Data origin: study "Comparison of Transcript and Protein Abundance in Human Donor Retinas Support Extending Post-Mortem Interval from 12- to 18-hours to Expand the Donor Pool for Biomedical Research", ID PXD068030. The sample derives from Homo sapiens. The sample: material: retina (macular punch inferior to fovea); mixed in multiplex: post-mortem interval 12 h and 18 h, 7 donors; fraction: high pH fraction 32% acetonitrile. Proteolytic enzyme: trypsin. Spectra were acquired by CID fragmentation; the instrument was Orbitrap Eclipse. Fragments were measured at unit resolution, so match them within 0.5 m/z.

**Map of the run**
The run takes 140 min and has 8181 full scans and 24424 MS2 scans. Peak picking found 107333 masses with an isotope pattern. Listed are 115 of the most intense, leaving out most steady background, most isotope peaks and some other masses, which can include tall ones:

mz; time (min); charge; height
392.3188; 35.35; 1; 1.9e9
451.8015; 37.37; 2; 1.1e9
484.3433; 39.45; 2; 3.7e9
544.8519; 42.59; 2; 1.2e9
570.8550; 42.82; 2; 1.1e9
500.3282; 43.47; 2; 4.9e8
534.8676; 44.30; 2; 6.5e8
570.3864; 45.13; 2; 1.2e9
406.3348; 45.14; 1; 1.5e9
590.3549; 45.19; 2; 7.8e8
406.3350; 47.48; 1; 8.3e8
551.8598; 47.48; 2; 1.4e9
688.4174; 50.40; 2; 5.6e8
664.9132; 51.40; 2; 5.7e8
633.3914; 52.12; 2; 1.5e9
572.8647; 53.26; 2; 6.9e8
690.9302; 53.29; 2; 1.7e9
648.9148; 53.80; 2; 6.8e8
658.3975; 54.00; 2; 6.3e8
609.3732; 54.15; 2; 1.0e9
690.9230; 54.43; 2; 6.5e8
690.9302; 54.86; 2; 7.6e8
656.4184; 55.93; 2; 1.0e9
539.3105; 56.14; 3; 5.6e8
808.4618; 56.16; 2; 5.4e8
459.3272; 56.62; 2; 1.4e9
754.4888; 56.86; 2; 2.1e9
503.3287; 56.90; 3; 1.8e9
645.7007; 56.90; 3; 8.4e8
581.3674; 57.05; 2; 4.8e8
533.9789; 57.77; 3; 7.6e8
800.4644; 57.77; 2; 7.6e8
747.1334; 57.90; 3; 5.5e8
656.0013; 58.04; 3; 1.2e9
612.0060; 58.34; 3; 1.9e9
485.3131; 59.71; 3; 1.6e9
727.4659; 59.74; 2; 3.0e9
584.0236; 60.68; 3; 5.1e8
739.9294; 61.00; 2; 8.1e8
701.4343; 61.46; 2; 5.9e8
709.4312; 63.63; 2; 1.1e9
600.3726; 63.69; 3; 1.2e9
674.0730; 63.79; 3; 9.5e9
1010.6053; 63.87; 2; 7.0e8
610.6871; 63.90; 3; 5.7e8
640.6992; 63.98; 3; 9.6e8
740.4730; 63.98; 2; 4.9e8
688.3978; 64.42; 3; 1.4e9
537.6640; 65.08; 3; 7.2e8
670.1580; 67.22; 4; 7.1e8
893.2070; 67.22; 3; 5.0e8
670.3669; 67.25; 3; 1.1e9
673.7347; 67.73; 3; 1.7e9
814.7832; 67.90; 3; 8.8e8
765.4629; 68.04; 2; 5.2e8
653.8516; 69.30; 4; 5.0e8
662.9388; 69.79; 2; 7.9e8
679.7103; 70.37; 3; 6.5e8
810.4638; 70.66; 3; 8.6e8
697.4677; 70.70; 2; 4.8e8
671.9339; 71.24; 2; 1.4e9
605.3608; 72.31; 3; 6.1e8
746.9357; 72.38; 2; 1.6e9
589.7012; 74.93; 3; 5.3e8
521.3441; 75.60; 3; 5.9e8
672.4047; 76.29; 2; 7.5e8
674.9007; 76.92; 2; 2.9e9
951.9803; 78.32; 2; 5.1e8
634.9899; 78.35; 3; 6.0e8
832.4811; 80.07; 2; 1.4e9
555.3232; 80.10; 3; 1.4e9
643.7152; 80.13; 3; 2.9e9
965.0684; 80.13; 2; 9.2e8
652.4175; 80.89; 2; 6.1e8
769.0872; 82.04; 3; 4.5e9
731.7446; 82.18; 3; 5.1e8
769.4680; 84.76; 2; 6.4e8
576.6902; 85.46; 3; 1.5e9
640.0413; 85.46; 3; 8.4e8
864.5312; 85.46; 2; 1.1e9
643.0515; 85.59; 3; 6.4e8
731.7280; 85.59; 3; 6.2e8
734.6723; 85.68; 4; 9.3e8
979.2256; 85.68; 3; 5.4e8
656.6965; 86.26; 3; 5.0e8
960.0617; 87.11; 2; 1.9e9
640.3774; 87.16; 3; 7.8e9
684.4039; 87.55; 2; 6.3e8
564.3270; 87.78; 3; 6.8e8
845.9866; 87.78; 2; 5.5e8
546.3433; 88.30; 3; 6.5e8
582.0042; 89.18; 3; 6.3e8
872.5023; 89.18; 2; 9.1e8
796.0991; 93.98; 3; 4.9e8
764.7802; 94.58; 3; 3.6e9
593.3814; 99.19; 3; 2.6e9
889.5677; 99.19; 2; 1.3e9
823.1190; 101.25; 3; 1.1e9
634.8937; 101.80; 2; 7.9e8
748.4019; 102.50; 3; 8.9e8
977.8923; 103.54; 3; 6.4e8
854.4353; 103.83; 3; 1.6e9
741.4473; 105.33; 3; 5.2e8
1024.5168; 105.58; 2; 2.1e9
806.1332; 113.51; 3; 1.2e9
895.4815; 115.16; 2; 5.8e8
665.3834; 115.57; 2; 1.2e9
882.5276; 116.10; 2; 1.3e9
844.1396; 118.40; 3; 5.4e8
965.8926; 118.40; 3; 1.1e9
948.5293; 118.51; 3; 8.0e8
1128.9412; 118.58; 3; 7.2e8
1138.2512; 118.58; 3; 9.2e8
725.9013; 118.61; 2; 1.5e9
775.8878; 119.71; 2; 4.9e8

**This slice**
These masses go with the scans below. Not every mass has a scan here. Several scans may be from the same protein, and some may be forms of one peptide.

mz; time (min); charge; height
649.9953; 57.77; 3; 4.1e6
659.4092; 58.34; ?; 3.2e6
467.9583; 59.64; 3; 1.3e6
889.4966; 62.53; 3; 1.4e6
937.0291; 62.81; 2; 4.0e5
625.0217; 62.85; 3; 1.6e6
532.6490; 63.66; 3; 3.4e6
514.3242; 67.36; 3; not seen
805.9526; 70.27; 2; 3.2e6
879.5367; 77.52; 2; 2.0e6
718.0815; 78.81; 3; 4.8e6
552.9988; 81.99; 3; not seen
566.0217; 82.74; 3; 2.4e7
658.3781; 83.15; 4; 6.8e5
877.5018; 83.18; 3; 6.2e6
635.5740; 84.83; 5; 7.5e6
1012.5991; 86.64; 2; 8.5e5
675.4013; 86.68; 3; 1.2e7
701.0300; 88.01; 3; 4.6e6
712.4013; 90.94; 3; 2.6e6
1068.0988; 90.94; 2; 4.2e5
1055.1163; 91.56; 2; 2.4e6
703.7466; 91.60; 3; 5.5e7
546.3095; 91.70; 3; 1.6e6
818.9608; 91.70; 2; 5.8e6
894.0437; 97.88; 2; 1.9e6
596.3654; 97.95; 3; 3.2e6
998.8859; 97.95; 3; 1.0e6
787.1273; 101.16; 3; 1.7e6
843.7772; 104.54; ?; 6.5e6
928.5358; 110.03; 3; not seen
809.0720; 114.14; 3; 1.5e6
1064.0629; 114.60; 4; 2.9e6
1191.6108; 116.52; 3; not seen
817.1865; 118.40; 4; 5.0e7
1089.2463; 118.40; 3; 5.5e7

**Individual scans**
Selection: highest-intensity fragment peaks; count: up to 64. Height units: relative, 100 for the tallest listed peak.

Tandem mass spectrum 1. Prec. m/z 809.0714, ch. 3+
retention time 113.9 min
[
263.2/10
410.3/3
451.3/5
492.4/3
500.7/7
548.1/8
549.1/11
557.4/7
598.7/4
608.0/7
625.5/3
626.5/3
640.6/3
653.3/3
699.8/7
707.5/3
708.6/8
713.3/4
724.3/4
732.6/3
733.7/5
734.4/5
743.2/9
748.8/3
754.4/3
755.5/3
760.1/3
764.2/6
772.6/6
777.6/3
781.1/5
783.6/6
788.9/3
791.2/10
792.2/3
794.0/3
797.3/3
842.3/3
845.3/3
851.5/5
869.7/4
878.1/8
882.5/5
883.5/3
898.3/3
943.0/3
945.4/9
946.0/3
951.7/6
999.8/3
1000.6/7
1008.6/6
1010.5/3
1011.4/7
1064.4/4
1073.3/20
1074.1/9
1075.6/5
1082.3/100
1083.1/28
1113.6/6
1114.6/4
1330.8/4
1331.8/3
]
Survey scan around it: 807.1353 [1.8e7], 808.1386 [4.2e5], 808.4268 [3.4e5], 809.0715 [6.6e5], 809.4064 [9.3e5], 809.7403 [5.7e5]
Assignment: (tmtpro)-STFFNVLTNSQASAENFPF (good)
Peak identities:
y2	263.2
y3	410.3
b3	640.6
y5	653.3
b10^2+	708.6
y6	724.3
b13^2+	851.5
y8	882.5
b15^2+	951.7
b6	1000.6
y9	1010.5
b17-H2O^2+	1073.3
b17^2+	1082.3
b7	1113.6
b7 iso1	1114.6

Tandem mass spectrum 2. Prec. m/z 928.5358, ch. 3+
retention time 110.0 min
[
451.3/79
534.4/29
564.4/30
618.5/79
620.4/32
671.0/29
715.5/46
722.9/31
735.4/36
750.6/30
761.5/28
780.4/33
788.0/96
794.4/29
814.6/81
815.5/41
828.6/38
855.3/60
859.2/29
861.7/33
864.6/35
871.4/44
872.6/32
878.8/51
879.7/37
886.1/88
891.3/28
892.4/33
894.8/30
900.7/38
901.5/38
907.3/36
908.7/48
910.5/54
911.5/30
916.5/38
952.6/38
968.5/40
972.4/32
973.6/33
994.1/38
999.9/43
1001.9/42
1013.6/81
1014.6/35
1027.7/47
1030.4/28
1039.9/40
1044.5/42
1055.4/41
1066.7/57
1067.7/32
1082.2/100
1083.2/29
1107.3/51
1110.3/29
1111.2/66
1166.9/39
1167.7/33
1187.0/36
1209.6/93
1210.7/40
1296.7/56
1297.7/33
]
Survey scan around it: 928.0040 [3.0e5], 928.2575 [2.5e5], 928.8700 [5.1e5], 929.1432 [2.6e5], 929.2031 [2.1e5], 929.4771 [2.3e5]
Assignment: (tmtpro)-SPLLVGPVSVSFSPVPSLAEIVER (good)
Peak identities:
b8^2+	534.4
b11^2+	671.0
b4	715.5
y13^2+	722.9
b13^2+	788.0
b5	814.6
y16^2+	859.2
b15^2+	886.1
y17^2+	908.7
y8	916.5
b7	968.5
y9	1013.6
y9 iso1	1014.6
y11	1209.6
y11 iso1	1210.7
y12	1296.7
y12 iso1	1297.7

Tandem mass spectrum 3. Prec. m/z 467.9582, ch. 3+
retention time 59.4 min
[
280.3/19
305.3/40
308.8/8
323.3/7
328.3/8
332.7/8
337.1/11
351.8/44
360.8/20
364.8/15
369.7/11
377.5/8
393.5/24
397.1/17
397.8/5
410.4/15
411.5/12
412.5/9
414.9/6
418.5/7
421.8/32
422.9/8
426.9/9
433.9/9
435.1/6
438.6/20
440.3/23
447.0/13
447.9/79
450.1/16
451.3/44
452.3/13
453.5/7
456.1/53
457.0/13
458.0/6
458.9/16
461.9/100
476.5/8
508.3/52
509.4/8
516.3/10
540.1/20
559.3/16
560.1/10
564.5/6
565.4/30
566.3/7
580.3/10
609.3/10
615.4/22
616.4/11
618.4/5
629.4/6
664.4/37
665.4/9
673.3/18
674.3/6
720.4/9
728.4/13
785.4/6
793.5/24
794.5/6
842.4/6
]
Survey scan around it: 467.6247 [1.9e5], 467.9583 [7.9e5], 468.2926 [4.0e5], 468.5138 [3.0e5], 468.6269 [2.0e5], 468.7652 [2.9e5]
Assignment: (tmtpro)-LFVETGK(tmtpro) (firm)
Peak identities:
y3^2+	305.3
y4^2+	369.7
b5^2+	447.9
y1	451.3
y1 iso1	452.3
precursor-H2O^3+	461.9
b6^2+	476.5
y2	508.3
y2 iso1	509.4
b2	565.4
b2 iso1	566.3
y3	609.3
b3	664.4
b3 iso1	665.4
b4	793.5
b4 iso1	794.5

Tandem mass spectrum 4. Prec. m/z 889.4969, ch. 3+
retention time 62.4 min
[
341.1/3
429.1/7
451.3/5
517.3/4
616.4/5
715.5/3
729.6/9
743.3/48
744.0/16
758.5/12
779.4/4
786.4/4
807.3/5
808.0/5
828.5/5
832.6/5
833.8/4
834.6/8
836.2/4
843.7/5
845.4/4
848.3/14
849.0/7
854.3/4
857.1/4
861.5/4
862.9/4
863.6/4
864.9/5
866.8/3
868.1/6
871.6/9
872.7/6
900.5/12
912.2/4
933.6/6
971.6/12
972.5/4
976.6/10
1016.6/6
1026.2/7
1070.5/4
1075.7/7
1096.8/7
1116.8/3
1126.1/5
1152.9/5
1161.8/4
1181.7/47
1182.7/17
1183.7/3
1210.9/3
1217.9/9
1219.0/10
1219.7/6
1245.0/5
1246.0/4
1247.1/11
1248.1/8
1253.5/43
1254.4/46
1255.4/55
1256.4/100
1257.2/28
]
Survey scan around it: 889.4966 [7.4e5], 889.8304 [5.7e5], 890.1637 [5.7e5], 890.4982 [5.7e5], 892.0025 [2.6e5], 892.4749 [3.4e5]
Assignment: (tmtpro)-GLC(cam)GSC(cam)NK(tmtpro)PIAGQVVTALGR (firm)
Peak identities:
y5	517.3
y6	616.4
y7	715.5
b8^2+	743.3
b5	779.4
b10^2+	848.3
y9	900.5
y10	971.6
y10 iso1	972.5
b13^2+	976.6
y17^2+	1016.6
b14^2+	1026.2
b15^2+	1075.7
y18^2+	1096.8
b16^2+	1126.1
b17^2+	1161.8
y12	1181.7
y12 iso1	1182.7
b19^2+	1247.1

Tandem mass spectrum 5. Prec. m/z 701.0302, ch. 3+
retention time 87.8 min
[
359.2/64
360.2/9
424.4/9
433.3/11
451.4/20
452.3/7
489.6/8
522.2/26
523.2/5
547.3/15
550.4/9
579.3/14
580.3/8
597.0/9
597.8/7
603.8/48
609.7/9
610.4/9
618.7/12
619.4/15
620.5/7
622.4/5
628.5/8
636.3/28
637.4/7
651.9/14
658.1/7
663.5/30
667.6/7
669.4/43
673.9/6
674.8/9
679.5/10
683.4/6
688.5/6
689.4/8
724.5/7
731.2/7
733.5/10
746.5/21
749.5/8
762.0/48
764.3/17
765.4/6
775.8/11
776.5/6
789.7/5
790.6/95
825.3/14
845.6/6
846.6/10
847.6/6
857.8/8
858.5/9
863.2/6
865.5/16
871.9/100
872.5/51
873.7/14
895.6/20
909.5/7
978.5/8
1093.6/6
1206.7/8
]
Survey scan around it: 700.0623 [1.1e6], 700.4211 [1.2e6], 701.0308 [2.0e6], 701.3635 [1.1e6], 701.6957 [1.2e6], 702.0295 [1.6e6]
Assignment: (tmtpro)-SGMVSVLDLMQGGYPSR (firm)
Peak identities:
y3	359.2
y3 iso1	360.2
b6^2+	433.3
y4	522.2
y4 iso1	523.2
b8^2+	547.3
y5	579.3
b9^2+	603.8
y11^2+	618.7
y6	636.3
y6 iso1	637.4
b10^2+	669.4
b4	679.5
b11-H2O^2+	724.5
b11^2+	733.5
b12^2+	762.0
y7	764.3
y7 iso1	765.4
b13^2+	790.6
y16-H2O^2+	846.6
b6	865.5
b14^2+	871.9
b7	978.5
b8	1093.6
b9	1206.7

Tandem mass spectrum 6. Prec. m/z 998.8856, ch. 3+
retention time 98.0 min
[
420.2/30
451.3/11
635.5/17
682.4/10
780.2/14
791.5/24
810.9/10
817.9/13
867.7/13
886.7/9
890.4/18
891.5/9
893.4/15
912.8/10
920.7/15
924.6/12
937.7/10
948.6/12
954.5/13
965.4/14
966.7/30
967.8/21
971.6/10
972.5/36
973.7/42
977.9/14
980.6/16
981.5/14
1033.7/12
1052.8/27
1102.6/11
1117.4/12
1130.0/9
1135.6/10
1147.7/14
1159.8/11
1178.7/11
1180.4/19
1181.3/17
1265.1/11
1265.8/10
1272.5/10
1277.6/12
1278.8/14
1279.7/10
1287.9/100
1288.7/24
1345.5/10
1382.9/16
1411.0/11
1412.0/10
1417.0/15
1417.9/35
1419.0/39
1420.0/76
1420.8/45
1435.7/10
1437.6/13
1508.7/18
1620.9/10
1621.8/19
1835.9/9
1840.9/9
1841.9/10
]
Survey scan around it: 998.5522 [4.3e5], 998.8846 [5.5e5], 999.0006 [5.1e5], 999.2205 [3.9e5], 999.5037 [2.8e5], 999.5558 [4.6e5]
Assignment: (tmtpro)-N(deam)GQWVGTVLLNAC(cam)EIIERPSK(tmtpro) isolated at M+1 (good)
Peak identities:
b1	420.2
y1	451.3
y3	635.5
b12^2+	780.2
y4 or b4	791.5
y11^2+	810.9
y12^2+	867.7
b5	890.4
b5 iso1	891.5
y5	920.7
y14^2+	973.7
y6	1033.7
y16^2+	1052.8
b8	1147.7
b18^2+	1180.4
b20^2+	1272.5
y20-H2O^2+	1278.8
y20^2+	1287.9
y9-H2O	1417.9
y9	1435.7
y11	1620.9

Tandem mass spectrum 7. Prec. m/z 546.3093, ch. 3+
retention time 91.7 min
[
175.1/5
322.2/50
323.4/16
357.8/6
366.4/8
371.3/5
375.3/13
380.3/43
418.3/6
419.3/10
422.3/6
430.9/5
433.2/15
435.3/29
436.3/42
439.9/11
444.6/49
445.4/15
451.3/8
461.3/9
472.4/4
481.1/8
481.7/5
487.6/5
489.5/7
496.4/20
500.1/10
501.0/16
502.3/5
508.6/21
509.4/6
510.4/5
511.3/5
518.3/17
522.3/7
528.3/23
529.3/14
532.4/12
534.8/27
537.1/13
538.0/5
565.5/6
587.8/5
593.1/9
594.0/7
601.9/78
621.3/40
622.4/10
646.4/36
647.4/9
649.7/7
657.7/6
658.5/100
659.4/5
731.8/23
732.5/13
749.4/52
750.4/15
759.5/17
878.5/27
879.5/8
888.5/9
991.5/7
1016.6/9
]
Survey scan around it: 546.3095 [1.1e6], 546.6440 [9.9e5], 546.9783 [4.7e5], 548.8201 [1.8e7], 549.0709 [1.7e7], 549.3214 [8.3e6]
Assignment: (tmtpro)-NLNLEQWLFR (firm)
Peak identities:
y1	175.1
y2	322.2
y5^2+	375.3
b4^2+	380.3
y3-NH3	418.3
b1	419.3
y3	435.3
y6^2+	439.9
b5^2+	444.6
y7^2+	496.4
b2	532.4
b7^2+	601.9
y4	621.3
y4 iso1	622.4
b3	646.4
b3 iso1	647.4
b8^2+	658.5
b9^2+	731.8
y5	749.4
y5 iso1	750.4
b4	759.5
y6	878.5
y6 iso1	879.5
b5	888.5
y7	991.5
b6	1016.6

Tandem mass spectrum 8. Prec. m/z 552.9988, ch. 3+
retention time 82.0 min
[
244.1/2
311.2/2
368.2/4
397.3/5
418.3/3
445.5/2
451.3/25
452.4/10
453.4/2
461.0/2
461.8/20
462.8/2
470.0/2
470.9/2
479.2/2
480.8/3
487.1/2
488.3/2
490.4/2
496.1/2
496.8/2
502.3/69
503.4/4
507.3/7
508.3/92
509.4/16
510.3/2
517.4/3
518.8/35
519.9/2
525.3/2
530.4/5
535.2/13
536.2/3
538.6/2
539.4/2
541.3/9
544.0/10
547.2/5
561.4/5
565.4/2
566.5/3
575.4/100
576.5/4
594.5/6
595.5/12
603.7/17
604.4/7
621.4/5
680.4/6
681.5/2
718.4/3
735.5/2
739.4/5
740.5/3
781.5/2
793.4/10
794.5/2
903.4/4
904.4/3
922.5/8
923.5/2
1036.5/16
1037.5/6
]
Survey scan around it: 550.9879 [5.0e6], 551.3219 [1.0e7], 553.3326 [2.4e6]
Assignment: (tmtpro)-IFDLENLGK(tmtpro) (firm)
Peak identities:
y3^2+	311.2
y4^2+	368.2
b4^2+	397.3
b1	418.3
y1	451.3
y1 iso1	452.4
b5^2+	461.8
y2	508.3
y2 iso1	509.4
b6^2+	518.8
b2	565.4
b7^2+	575.4
b8^2+	603.7
y3	621.4
b3	680.4
b3 iso1	681.5
y4-NH3	718.4
y4	735.5
b4	793.4
b4 iso1	794.5
b5	922.5
b5 iso1	923.5
b6	1036.5
b6 iso1	1037.5

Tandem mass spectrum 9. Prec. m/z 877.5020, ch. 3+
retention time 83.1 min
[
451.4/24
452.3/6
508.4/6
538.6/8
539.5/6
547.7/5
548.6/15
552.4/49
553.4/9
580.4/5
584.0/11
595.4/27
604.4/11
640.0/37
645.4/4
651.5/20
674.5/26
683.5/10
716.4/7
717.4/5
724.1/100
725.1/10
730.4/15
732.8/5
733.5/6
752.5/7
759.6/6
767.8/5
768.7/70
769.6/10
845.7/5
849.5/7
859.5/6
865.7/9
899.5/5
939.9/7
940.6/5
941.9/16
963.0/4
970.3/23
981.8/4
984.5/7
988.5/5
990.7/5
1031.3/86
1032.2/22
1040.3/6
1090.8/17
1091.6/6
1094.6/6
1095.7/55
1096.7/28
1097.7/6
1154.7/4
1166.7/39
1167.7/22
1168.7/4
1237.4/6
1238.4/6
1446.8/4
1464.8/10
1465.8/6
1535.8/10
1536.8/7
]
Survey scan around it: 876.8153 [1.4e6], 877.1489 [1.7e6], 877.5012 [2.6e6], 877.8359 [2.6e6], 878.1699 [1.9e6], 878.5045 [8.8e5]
Assignment: (tmtpro)-TSDVSQATLASVAPVFTVTK(tmtpro) (good)
Peak identities:
y1	451.4
y1 iso1	452.3
y7^2+	548.6
y2	552.4
y2 iso1	553.4
a3	580.4
y8^2+	584.0
b9^2+	604.4
b10^2+	640.0
y3	651.5
b11-H2O^2+	674.5
b11^2+	683.5
b12-H2O^2+	724.1
y4	752.5
b13-H2O^2+	759.6
b13^2+	768.7
y5	899.5
b17^2+	990.7
b18-H2O^2+	1031.3
b18^2+	1040.3
b19^2+	1090.8
b8	1094.6
y7	1095.7
y7 iso1	1096.7
y8	1166.7
y8 iso1	1167.7
b12-H2O	1446.8
b12	1464.8
b12 iso1	1465.8
b13	1535.8
b13 iso1	1536.8

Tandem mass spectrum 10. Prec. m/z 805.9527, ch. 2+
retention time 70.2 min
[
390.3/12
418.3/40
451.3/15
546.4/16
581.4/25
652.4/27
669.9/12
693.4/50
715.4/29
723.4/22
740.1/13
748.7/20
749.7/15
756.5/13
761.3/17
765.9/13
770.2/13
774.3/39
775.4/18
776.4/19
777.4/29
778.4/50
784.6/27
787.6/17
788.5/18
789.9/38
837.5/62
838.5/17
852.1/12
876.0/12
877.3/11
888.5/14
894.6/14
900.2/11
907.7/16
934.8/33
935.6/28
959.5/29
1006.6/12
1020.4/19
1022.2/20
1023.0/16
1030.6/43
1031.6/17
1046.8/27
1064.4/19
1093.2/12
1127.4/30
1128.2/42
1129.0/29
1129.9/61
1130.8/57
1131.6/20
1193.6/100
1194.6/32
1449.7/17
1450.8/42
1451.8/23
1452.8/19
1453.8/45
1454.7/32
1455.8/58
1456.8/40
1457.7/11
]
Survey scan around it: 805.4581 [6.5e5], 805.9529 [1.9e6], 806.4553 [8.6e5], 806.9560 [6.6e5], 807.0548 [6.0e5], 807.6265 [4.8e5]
Assignment: (tmtpro)-LYAANPGQLFGR (firm)
Peak identities:
a1	390.3
b1	418.3
b2	581.4
b3	652.4
b4	723.4
y7	774.3
y7 iso1	775.4
b5	837.5
b5 iso1	838.5
y8	888.5
y9	959.5
y10	1030.6
y10 iso1	1031.6
y11	1193.6
y11 iso1	1194.6

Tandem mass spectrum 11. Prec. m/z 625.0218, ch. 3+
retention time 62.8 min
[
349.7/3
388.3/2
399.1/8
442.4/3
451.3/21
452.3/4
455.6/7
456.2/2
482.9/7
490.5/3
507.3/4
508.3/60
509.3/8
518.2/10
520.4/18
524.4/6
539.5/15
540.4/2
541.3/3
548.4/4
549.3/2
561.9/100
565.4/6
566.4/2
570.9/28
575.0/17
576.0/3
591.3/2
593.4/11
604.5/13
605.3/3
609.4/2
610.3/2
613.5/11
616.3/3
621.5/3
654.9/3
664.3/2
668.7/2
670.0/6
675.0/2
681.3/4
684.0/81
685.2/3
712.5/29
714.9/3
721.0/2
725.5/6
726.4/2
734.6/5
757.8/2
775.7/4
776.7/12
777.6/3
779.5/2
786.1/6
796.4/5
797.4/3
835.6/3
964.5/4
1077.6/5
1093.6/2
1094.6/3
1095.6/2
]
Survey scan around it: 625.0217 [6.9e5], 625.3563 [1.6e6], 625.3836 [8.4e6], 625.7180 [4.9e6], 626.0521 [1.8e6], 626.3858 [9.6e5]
Assignment: (tmtpro)-NTPSFLIAC(cam)NK(tmtpro) (good)
Peak identities:
y4^2+	399.1
y1	451.3
y1 iso1	452.3
b2	520.4
b7^2+	539.5
y2	565.4
y2 iso1	566.4
b8^2+	575.0
y3	725.5
y3 iso1	726.4
y4	796.4
y4 iso1	797.4
b6	964.5
b7	1077.6

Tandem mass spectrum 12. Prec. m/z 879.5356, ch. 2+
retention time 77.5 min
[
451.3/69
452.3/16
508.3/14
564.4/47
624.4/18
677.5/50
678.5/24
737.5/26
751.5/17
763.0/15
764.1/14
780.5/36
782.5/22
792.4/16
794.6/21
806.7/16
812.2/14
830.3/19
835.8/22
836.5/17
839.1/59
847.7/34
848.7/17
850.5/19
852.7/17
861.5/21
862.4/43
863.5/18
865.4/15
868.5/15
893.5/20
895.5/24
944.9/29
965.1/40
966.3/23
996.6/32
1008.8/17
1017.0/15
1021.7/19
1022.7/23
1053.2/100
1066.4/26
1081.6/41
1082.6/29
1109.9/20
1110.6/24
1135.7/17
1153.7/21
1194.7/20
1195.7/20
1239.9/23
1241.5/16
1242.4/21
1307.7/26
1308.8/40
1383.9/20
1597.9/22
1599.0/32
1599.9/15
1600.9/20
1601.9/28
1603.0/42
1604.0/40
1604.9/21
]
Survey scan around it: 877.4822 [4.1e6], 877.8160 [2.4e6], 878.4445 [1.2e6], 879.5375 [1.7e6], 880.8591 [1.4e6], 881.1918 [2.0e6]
Assignment: (tmtpro)-ATFLQTDLLK(tmtpro) (firm)
Peak identities:
y1	451.3
y1 iso1	452.3
y2	564.4
b3	624.4
y3	677.5
y3 iso1	678.5
b4	737.5
y4	792.4
b5	865.4
y5	893.5
y6	1021.7
b7	1081.6
b7 iso1	1082.6
b8	1194.7
b9	1307.7

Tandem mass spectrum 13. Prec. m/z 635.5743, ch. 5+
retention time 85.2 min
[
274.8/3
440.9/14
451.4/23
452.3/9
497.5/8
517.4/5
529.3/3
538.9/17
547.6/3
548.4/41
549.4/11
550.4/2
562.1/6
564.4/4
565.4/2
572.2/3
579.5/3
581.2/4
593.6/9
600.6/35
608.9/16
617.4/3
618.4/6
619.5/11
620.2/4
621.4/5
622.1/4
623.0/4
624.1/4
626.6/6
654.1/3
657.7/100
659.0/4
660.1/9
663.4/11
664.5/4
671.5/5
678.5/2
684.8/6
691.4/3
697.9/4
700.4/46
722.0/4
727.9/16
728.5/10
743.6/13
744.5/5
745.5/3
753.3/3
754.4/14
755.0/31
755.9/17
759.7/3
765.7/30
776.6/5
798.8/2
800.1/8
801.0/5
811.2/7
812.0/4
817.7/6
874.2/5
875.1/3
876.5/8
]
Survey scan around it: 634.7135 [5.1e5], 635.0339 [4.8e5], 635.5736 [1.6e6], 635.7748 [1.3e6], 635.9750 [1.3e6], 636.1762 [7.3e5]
Assignment: (tmtpro)-VLLLHLEEGK(tmtpro)DLEYHLDPK(tmtpro) (firm)
Peak identities:
b5^2+	440.9
y1	451.4
y1 iso1	452.3
b2	517.4
y6^2+	538.9
y2	548.4
y2 iso1	549.4
b11^3+	619.5
y8^2+	660.1
y3	663.4
y3 iso1	664.5
b13^3+	700.4
y13^3+	727.9
b4	743.6
b4 iso1	744.5
y14^3+	765.7
y4	776.6
b17^3+	876.5

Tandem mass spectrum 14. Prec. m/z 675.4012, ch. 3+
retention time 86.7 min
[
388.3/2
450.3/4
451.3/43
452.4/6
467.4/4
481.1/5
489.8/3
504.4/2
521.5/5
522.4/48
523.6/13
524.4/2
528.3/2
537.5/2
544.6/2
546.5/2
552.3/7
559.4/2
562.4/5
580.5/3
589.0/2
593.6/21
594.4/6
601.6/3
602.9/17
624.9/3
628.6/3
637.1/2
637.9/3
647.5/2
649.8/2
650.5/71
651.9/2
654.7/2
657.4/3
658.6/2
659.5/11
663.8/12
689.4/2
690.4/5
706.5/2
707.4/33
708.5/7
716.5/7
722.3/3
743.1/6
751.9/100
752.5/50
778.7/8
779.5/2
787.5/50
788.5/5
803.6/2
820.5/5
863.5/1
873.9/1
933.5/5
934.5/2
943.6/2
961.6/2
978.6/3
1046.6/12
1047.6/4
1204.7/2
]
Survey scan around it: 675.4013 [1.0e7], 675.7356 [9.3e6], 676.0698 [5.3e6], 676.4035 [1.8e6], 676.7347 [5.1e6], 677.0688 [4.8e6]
Assignment: (tmtpro)-Q(deam)SLGELIGTLNAAK(tmtpro) (firm)
Peak identities:
y1	451.3
y1 iso1	452.4
y7^2+	489.8
y2	522.4
b8^2+	552.3
y9^2+ or b9^2+	602.9
b10-H2O^2+	650.5
b10^2+	659.5
y4-H2O	689.4
y4-NH3	690.4
y4	707.4
y4 iso1	708.5
b11^2+	716.5
b12^2+	751.9
y12^2+	752.5
b13-H2O^2+	778.7
b13^2+	787.5
b6	933.5
b6 iso1	934.5
y7-NH3	961.6
y7	978.6
b7	1046.6
b7 iso1	1047.6

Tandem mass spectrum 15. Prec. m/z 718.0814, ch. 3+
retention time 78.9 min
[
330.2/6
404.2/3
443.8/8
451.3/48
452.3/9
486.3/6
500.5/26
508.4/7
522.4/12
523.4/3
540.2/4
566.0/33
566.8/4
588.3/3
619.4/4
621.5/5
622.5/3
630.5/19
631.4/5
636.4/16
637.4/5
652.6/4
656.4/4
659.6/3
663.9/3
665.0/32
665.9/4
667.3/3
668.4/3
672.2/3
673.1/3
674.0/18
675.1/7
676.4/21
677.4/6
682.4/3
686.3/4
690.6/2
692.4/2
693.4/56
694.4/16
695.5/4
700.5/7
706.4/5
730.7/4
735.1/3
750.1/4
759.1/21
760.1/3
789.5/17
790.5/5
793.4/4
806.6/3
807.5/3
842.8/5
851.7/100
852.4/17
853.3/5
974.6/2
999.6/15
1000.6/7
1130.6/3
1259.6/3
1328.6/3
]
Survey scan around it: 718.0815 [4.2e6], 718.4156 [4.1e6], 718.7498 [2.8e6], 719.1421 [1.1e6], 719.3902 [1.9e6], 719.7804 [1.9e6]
Assignment: (tmtpro)-VLASNPIMESIGNAK(tmtpro) (firm)
Peak identities:
b1	404.2
y1	451.3
y1 iso1	452.3
b7^2+	500.5
y2	522.4
y2 iso1	523.4
b8^2+	566.0
b3	588.3
b9^2+	630.5
y3	636.4
y3 iso1	637.4
b10-H2O^2+	665.0
b10^2+	674.0
y4-NH3	676.4
y4-NH3 iso1	677.4
y10^2+	682.4
y4	693.4
y4 iso1	694.4
b12^2+	759.1
b5	789.5
b5 iso1	790.5
y5	806.6
b14^2+	851.7
b7	999.6
b7 iso1	1000.6
b8	1130.6
b9	1259.6

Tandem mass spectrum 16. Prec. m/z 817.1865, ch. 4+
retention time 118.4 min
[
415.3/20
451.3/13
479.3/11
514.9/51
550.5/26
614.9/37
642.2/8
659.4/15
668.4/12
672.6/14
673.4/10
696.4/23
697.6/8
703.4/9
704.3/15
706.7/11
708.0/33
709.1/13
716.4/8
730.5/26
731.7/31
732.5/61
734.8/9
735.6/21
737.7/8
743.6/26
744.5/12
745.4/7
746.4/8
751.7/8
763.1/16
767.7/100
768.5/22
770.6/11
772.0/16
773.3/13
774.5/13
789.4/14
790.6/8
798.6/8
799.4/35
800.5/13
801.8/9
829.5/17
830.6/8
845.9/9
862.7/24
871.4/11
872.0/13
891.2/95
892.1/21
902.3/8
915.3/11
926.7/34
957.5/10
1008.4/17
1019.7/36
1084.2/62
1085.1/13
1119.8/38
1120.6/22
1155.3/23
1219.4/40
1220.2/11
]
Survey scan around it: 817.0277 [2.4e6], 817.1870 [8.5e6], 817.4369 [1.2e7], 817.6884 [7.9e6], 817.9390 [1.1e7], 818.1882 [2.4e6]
Assignment: (tmtpro)-ILQAVQAAEDAAGQALQQADHTWATVVR (firm)
Peak identities:
b3	659.4
b11^2+	708.0
b4	730.5
y6	731.7
y22^3+	770.6
y14^2+	798.6
b5	829.5
b5 iso1	830.6
y15^2+ or b15-H2O^2+	862.7
b15^2+	871.4
y16^2+	891.2
y17^2+	926.7
b6	957.5
y19^2+	1019.7
y20^2+	1084.2
y21^2+	1119.8
y22^2+	1155.3
y23^2+	1219.4

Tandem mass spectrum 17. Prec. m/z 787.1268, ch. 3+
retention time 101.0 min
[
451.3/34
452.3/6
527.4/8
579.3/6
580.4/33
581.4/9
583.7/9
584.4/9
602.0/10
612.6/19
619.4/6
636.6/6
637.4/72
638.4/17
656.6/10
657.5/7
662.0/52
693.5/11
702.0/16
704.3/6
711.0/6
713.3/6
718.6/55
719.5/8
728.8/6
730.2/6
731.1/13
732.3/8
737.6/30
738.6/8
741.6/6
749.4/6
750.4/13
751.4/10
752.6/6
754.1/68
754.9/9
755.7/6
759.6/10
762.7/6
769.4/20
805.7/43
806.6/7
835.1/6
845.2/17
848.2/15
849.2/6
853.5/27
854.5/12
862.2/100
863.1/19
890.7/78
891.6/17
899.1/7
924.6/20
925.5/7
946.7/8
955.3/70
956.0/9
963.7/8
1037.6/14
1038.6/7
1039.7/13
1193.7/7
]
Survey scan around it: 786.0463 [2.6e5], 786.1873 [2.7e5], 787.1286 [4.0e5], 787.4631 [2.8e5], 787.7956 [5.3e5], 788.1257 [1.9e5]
Assignment: (tmtpro)-VAHALAEGLGVIACIGEK(tmtpro) (firm)
Peak identities:
y1	451.3
y1 iso1	452.3
b8^2+	527.4
y2	580.4
y2 iso1	581.4
b10^2+	612.6
y3-H2O	619.4
y3	637.4
y3 iso1	638.4
b11^2+	662.0
b12^2+	718.6
y4	750.4
b13^2+	754.1
b14^2+	805.7
y5	853.5
y5 iso1	854.5
b15^2+	862.2
b16^2+	890.7
y6	924.6
y6 iso1	925.5
b17^2+	955.3
y7	1037.6
y7 iso1	1038.6
y9	1193.7

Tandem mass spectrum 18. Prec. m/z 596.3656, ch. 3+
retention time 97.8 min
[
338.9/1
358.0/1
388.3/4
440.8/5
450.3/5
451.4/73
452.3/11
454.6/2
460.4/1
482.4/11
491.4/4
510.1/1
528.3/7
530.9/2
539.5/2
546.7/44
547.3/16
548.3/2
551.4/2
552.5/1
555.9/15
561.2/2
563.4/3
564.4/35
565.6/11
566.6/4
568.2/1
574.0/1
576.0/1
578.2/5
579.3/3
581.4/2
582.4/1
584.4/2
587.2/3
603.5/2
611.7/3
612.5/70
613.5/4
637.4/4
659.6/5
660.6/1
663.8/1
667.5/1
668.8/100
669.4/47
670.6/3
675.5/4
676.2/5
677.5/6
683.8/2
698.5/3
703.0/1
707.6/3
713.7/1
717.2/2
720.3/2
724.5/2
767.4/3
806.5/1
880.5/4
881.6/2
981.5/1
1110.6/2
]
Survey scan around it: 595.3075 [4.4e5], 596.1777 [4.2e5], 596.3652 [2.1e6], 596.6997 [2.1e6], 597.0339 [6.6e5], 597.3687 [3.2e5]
Assignment: (tmtpro)-EFSVLTELLK(tmtpro) (firm)
Peak identities:
b5^2+	440.8
y1	451.4
y1 iso1	452.3
b6-H2O^2+	482.4
b6^2+	491.4
b7-H2O^2+	546.7
b7^2+	555.9
b2-H2O	563.4
y2	564.4
y2 iso1	565.6
b8^2+	612.5
y3-H2O	659.6
y3-H2O iso1	660.6
b9^2+	668.8
b4	767.4
b5	880.5
b5 iso1	881.6
b6	981.5
b7	1110.6

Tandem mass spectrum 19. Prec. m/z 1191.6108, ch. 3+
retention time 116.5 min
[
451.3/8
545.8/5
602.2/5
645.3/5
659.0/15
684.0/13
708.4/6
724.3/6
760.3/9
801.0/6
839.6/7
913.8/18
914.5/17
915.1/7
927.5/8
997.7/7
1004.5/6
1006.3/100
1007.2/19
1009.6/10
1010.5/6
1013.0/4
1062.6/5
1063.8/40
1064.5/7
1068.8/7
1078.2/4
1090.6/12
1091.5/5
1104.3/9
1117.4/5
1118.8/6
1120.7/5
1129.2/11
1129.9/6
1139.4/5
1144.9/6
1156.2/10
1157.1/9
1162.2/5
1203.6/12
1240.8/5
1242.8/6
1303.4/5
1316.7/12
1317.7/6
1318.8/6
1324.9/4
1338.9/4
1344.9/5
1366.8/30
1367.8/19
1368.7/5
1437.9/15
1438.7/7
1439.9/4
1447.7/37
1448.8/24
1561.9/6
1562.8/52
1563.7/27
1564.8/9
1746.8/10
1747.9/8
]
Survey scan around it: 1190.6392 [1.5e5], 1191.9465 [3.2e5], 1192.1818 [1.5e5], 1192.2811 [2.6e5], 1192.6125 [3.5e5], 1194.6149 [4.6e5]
Assignment: none found

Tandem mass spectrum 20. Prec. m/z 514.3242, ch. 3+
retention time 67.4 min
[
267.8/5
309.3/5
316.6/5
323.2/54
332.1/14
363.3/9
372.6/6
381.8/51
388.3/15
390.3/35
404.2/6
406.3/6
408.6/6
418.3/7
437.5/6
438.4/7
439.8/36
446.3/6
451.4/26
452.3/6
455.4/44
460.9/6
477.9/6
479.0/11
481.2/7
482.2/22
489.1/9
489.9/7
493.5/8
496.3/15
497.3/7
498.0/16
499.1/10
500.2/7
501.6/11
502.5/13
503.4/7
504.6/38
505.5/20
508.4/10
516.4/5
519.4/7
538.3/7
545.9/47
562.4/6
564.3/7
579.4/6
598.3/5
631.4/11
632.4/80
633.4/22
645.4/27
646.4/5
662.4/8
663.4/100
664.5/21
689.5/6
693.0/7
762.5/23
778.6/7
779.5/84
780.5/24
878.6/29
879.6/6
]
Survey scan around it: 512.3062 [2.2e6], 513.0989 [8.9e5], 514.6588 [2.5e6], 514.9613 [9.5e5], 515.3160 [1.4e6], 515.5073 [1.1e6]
Assignment: (tmtpro)-IFPTDLVK(tmtpro) (firm)
Peak identities:
b1	418.3
b5^2+	439.8
y1	451.4
y1 iso1	452.3
y6^2+	489.1
b6^2+	496.3
precursor-H2O^3+	508.4
b7^2+	545.9
y7^2+	562.4
y3-H2O or b3-NH3	645.4
b3	662.4
y3	663.4
y3 iso1	664.5
y4	778.6
b5	878.6

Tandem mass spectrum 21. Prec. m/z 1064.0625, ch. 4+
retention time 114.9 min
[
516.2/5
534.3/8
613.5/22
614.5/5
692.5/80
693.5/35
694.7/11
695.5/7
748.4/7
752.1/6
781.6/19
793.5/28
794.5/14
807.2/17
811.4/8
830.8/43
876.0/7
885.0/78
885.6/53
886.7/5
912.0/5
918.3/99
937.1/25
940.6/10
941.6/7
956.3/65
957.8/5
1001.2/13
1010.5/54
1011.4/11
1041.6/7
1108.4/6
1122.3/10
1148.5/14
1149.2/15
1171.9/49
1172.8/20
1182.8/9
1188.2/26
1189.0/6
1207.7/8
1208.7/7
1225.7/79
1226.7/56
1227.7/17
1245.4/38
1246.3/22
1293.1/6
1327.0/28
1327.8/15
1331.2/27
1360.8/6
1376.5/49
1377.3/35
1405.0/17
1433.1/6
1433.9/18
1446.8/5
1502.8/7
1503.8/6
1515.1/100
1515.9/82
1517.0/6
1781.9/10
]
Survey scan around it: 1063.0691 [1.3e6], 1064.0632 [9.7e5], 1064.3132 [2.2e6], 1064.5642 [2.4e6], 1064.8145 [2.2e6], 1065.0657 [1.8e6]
Assignment: (tmtpro)-GDTVAPGAEGLLNLRPDDFVFYVGGYPSTFTPPPLLR (good)
Peak identities:
y11^2+	613.5
y6	692.5
y6 iso1	693.5
b5	748.4
y14^2+	752.1
y7	793.5
y7 iso1	794.5
b14^2+	807.2
b15^2+	885.0
y8	940.6
y8 iso1	941.6
y9	1041.6
b19^2+	1122.3
b20^2+	1171.9
y11-H2O	1207.7
y11	1225.7
y11 iso1	1226.7
b21^2+	1245.4
b22^2+	1327.0
b23^2+	1376.5
b24^2+	1405.0
b25^2+	1433.1
y14	1502.8
y14 iso1	1503.8
b26^2+	1515.1

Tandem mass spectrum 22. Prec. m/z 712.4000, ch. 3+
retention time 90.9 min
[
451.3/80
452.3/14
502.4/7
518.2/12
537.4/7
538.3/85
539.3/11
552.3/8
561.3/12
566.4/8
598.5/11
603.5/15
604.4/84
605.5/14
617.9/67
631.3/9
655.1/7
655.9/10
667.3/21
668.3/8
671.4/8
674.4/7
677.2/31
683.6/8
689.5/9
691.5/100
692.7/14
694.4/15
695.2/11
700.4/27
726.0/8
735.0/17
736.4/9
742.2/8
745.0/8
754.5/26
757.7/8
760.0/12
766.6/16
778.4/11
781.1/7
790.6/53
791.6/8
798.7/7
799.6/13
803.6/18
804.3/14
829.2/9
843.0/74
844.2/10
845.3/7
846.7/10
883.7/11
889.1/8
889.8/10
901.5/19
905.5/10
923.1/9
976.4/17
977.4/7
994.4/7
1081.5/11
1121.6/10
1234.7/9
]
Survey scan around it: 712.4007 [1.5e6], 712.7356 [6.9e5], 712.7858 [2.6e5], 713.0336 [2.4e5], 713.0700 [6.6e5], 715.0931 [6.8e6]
Assignment: (tmtpro)-SLVPGFTDIFSESK(tmtpro) (firm)
Peak identities:
y1	451.3
y1 iso1	452.3
y2	538.3
y2 iso1	539.3
b8-H2O^2+	552.3
b8^2+	561.3
b3	604.4
b3 iso1	605.5
b9^2+	617.9
y3	667.3
y3 iso1	668.3
y9^2+	689.5
b10^2+	691.5
b11-H2O^2+	726.0
b11^2+	735.0
y4-H2O	736.4
y4	754.5
y11^2+	766.6
b12-H2O^2+	790.6
b12^2+	799.6
b13^2+	843.0
y5	901.5
b6	905.5
b8	1121.6
b9	1234.7

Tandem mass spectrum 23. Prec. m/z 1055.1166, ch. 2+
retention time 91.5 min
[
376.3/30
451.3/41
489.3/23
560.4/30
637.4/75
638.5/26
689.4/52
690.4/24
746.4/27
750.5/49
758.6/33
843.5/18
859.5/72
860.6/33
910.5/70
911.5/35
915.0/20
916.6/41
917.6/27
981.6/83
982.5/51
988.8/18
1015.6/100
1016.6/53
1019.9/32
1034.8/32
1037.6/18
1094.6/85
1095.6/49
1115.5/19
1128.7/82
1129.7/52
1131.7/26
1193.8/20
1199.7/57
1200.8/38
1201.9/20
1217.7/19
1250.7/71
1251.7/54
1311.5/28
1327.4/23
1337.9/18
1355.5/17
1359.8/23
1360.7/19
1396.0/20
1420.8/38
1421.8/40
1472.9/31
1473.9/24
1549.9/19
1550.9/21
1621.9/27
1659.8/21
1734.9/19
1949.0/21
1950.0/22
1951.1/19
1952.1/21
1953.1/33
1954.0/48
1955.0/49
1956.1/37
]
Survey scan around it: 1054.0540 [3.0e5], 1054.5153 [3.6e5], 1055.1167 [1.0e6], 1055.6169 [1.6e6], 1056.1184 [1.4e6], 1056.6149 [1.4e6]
Relative to scan 17, the neutral mass is about 250.14 Da lighter. Shared peaks include that scan's y1, y3 and y4.
Assignment: (tmtpro)-ALAEGLGVIAC(cam)IGEK(tmtpro) (firm)
Peak identities:
b1	376.3
y1	451.3
b2	489.3
b3	560.4
y3	637.4
y3 iso1	638.5
b4	689.4
b4 iso1	690.4
b5	746.4
y4	750.5
b6	859.5
b6 iso1	860.6
y5	910.5
y5 iso1	911.5
b7	916.6
b7 iso1	917.6
y6	981.6
y6 iso1	982.5
b8	1015.6
b8 iso1	1016.6
y7	1094.6
y7 iso1	1095.6
b9	1128.7
b9 iso1	1129.7
y8	1193.8
b10	1199.7
b10 iso1	1200.8
y9	1250.7
y9 iso1	1251.7
b11	1359.8
b11 iso1	1360.7
y11	1420.8
y11 iso1	1421.8
b12	1472.9
b12 iso1	1473.9
y12	1549.9
y12 iso1	1550.9

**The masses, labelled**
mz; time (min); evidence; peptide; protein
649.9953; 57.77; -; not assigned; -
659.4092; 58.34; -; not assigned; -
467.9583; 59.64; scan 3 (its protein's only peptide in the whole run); (tmtpro)-LFVETGK(tmtpro); MRPS23 (rests on one peptide)
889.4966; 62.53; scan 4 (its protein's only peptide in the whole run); (tmtpro)-GLC(cam)GSC(cam)NK(tmtpro)PIAGQVVTALGR; TGFB1I1 (rests on one peptide)
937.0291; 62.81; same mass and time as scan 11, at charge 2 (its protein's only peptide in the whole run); (tmtpro)-NTPSFLIAC(cam)NK(tmtpro); SRPRB (rests on one peptide)
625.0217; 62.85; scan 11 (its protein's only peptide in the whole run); (tmtpro)-NTPSFLIAC(cam)NK(tmtpro); SRPRB (rests on one peptide)
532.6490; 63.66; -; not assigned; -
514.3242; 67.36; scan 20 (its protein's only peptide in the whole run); (tmtpro)-IFPTDLVK(tmtpro); DENND3 (rests on one peptide)
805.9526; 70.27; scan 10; (tmtpro)-LYAANPGQLFGR; NUDT16L1
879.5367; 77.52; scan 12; (tmtpro)-ATFLQTDLLK(tmtpro); ZZEF1
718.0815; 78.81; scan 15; (tmtpro)-VLASNPIMESIGNAK(tmtpro); MYO5A
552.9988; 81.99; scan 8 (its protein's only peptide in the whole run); (tmtpro)-IFDLENLGK(tmtpro); ASPA (rests on one peptide)
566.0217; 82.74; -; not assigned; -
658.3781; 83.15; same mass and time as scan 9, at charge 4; (tmtpro)-TSDVSQATLASVAPVFTVTK(tmtpro); MRS2
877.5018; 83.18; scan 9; (tmtpro)-TSDVSQATLASVAPVFTVTK(tmtpro); MRS2
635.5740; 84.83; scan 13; (tmtpro)-VLLLHLEEGK(tmtpro)DLEYHLDPK(tmtpro); MYO5A
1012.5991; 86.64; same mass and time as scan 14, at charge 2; (tmtpro)-Q(deam)SLGELIGTLNAAK(tmtpro); TPI1
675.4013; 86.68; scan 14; (tmtpro)-Q(deam)SLGELIGTLNAAK(tmtpro); TPI1
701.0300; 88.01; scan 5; (tmtpro)-SGMVSVLDLMQGGYPSR; MYO6
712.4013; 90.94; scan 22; (tmtpro)-SLVPGFTDIFSESK(tmtpro); ZZEF1
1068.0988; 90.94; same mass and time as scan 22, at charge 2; (tmtpro)-SLVPGFTDIFSESK(tmtpro); ZZEF1
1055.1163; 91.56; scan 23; (tmtpro)-ALAEGLGVIAC(cam)IGEK(tmtpro); TPI1
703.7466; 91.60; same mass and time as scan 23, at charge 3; (tmtpro)-ALAEGLGVIAC(cam)IGEK(tmtpro); TPI1
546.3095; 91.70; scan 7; (tmtpro)-NLNLEQWLFR; MRS2
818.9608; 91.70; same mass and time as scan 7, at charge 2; (tmtpro)-NLNLEQWLFR; MRS2
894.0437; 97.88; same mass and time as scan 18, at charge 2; (tmtpro)-EFSVLTELLK(tmtpro); ZZEF1
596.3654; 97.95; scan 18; (tmtpro)-EFSVLTELLK(tmtpro); ZZEF1
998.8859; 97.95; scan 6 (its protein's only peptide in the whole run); (tmtpro)-N(deam)GQWVGTVLLNAC(cam)EIIERPSK(tmtpro) isolated at M+1; OSBPL8 (rests on one peptide)
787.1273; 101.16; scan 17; (tmtpro)-VAHALAEGLGVIACIGEK(tmtpro); TPI1
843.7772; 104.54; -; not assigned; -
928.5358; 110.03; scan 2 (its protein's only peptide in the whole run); (tmtpro)-SPLLVGPVSVSFSPVPSLAEIVER; B4GALT3 (rests on one peptide)
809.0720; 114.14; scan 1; (tmtpro)-STFFNVLTNSQASAENFPF; OLA1
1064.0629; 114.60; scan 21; (tmtpro)-GDTVAPGAEGLLNLRPDDFVFYVGGYPSTFTPPPLLR; LAMA5
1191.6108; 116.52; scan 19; not assigned; -
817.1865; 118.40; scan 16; (tmtpro)-ILQAVQAAEDAAGQALQQADHTWATVVR; LAMA5
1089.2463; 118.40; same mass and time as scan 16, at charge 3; (tmtpro)-ILQAVQAAEDAAGQALQQADHTWATVVR; LAMA5

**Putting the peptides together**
- Scans 7 and 9: 2 peptides of Magnesium transporter MRS2 homolog, mitochondrial (MRS2, Q9HD23). These scans cover residues 71-90 and 156-165 of its 443 residues.
- Scans 12, 18 and 22: 3 peptides of Zinc finger ZZ-type and EF-hand domain-containing protein 1 (ZZEF1, O43149). These scans cover residues 163-176, 1057-1066 and 2373-2382 of its 2961 residues.
- Scans 13 and 15: 2 peptides of Unconventional myosin-Va (MYO5A, Q9Y4I1). These scans cover residues 37-55 and 196-210 of its 1855 residues.
- Scans 14, 17 and 23: 3 peptides of Triosephosphate isomerase (TPI1, P60174). These scans cover residues 20-33 and 114-131 of its 249 residues.
- Scans 16 and 21: 2 peptides of Laminin subunit alpha-5 (LAMA5, O15230). These scans cover residues 2528-2555 and 2856-2892 of its 3695 residues.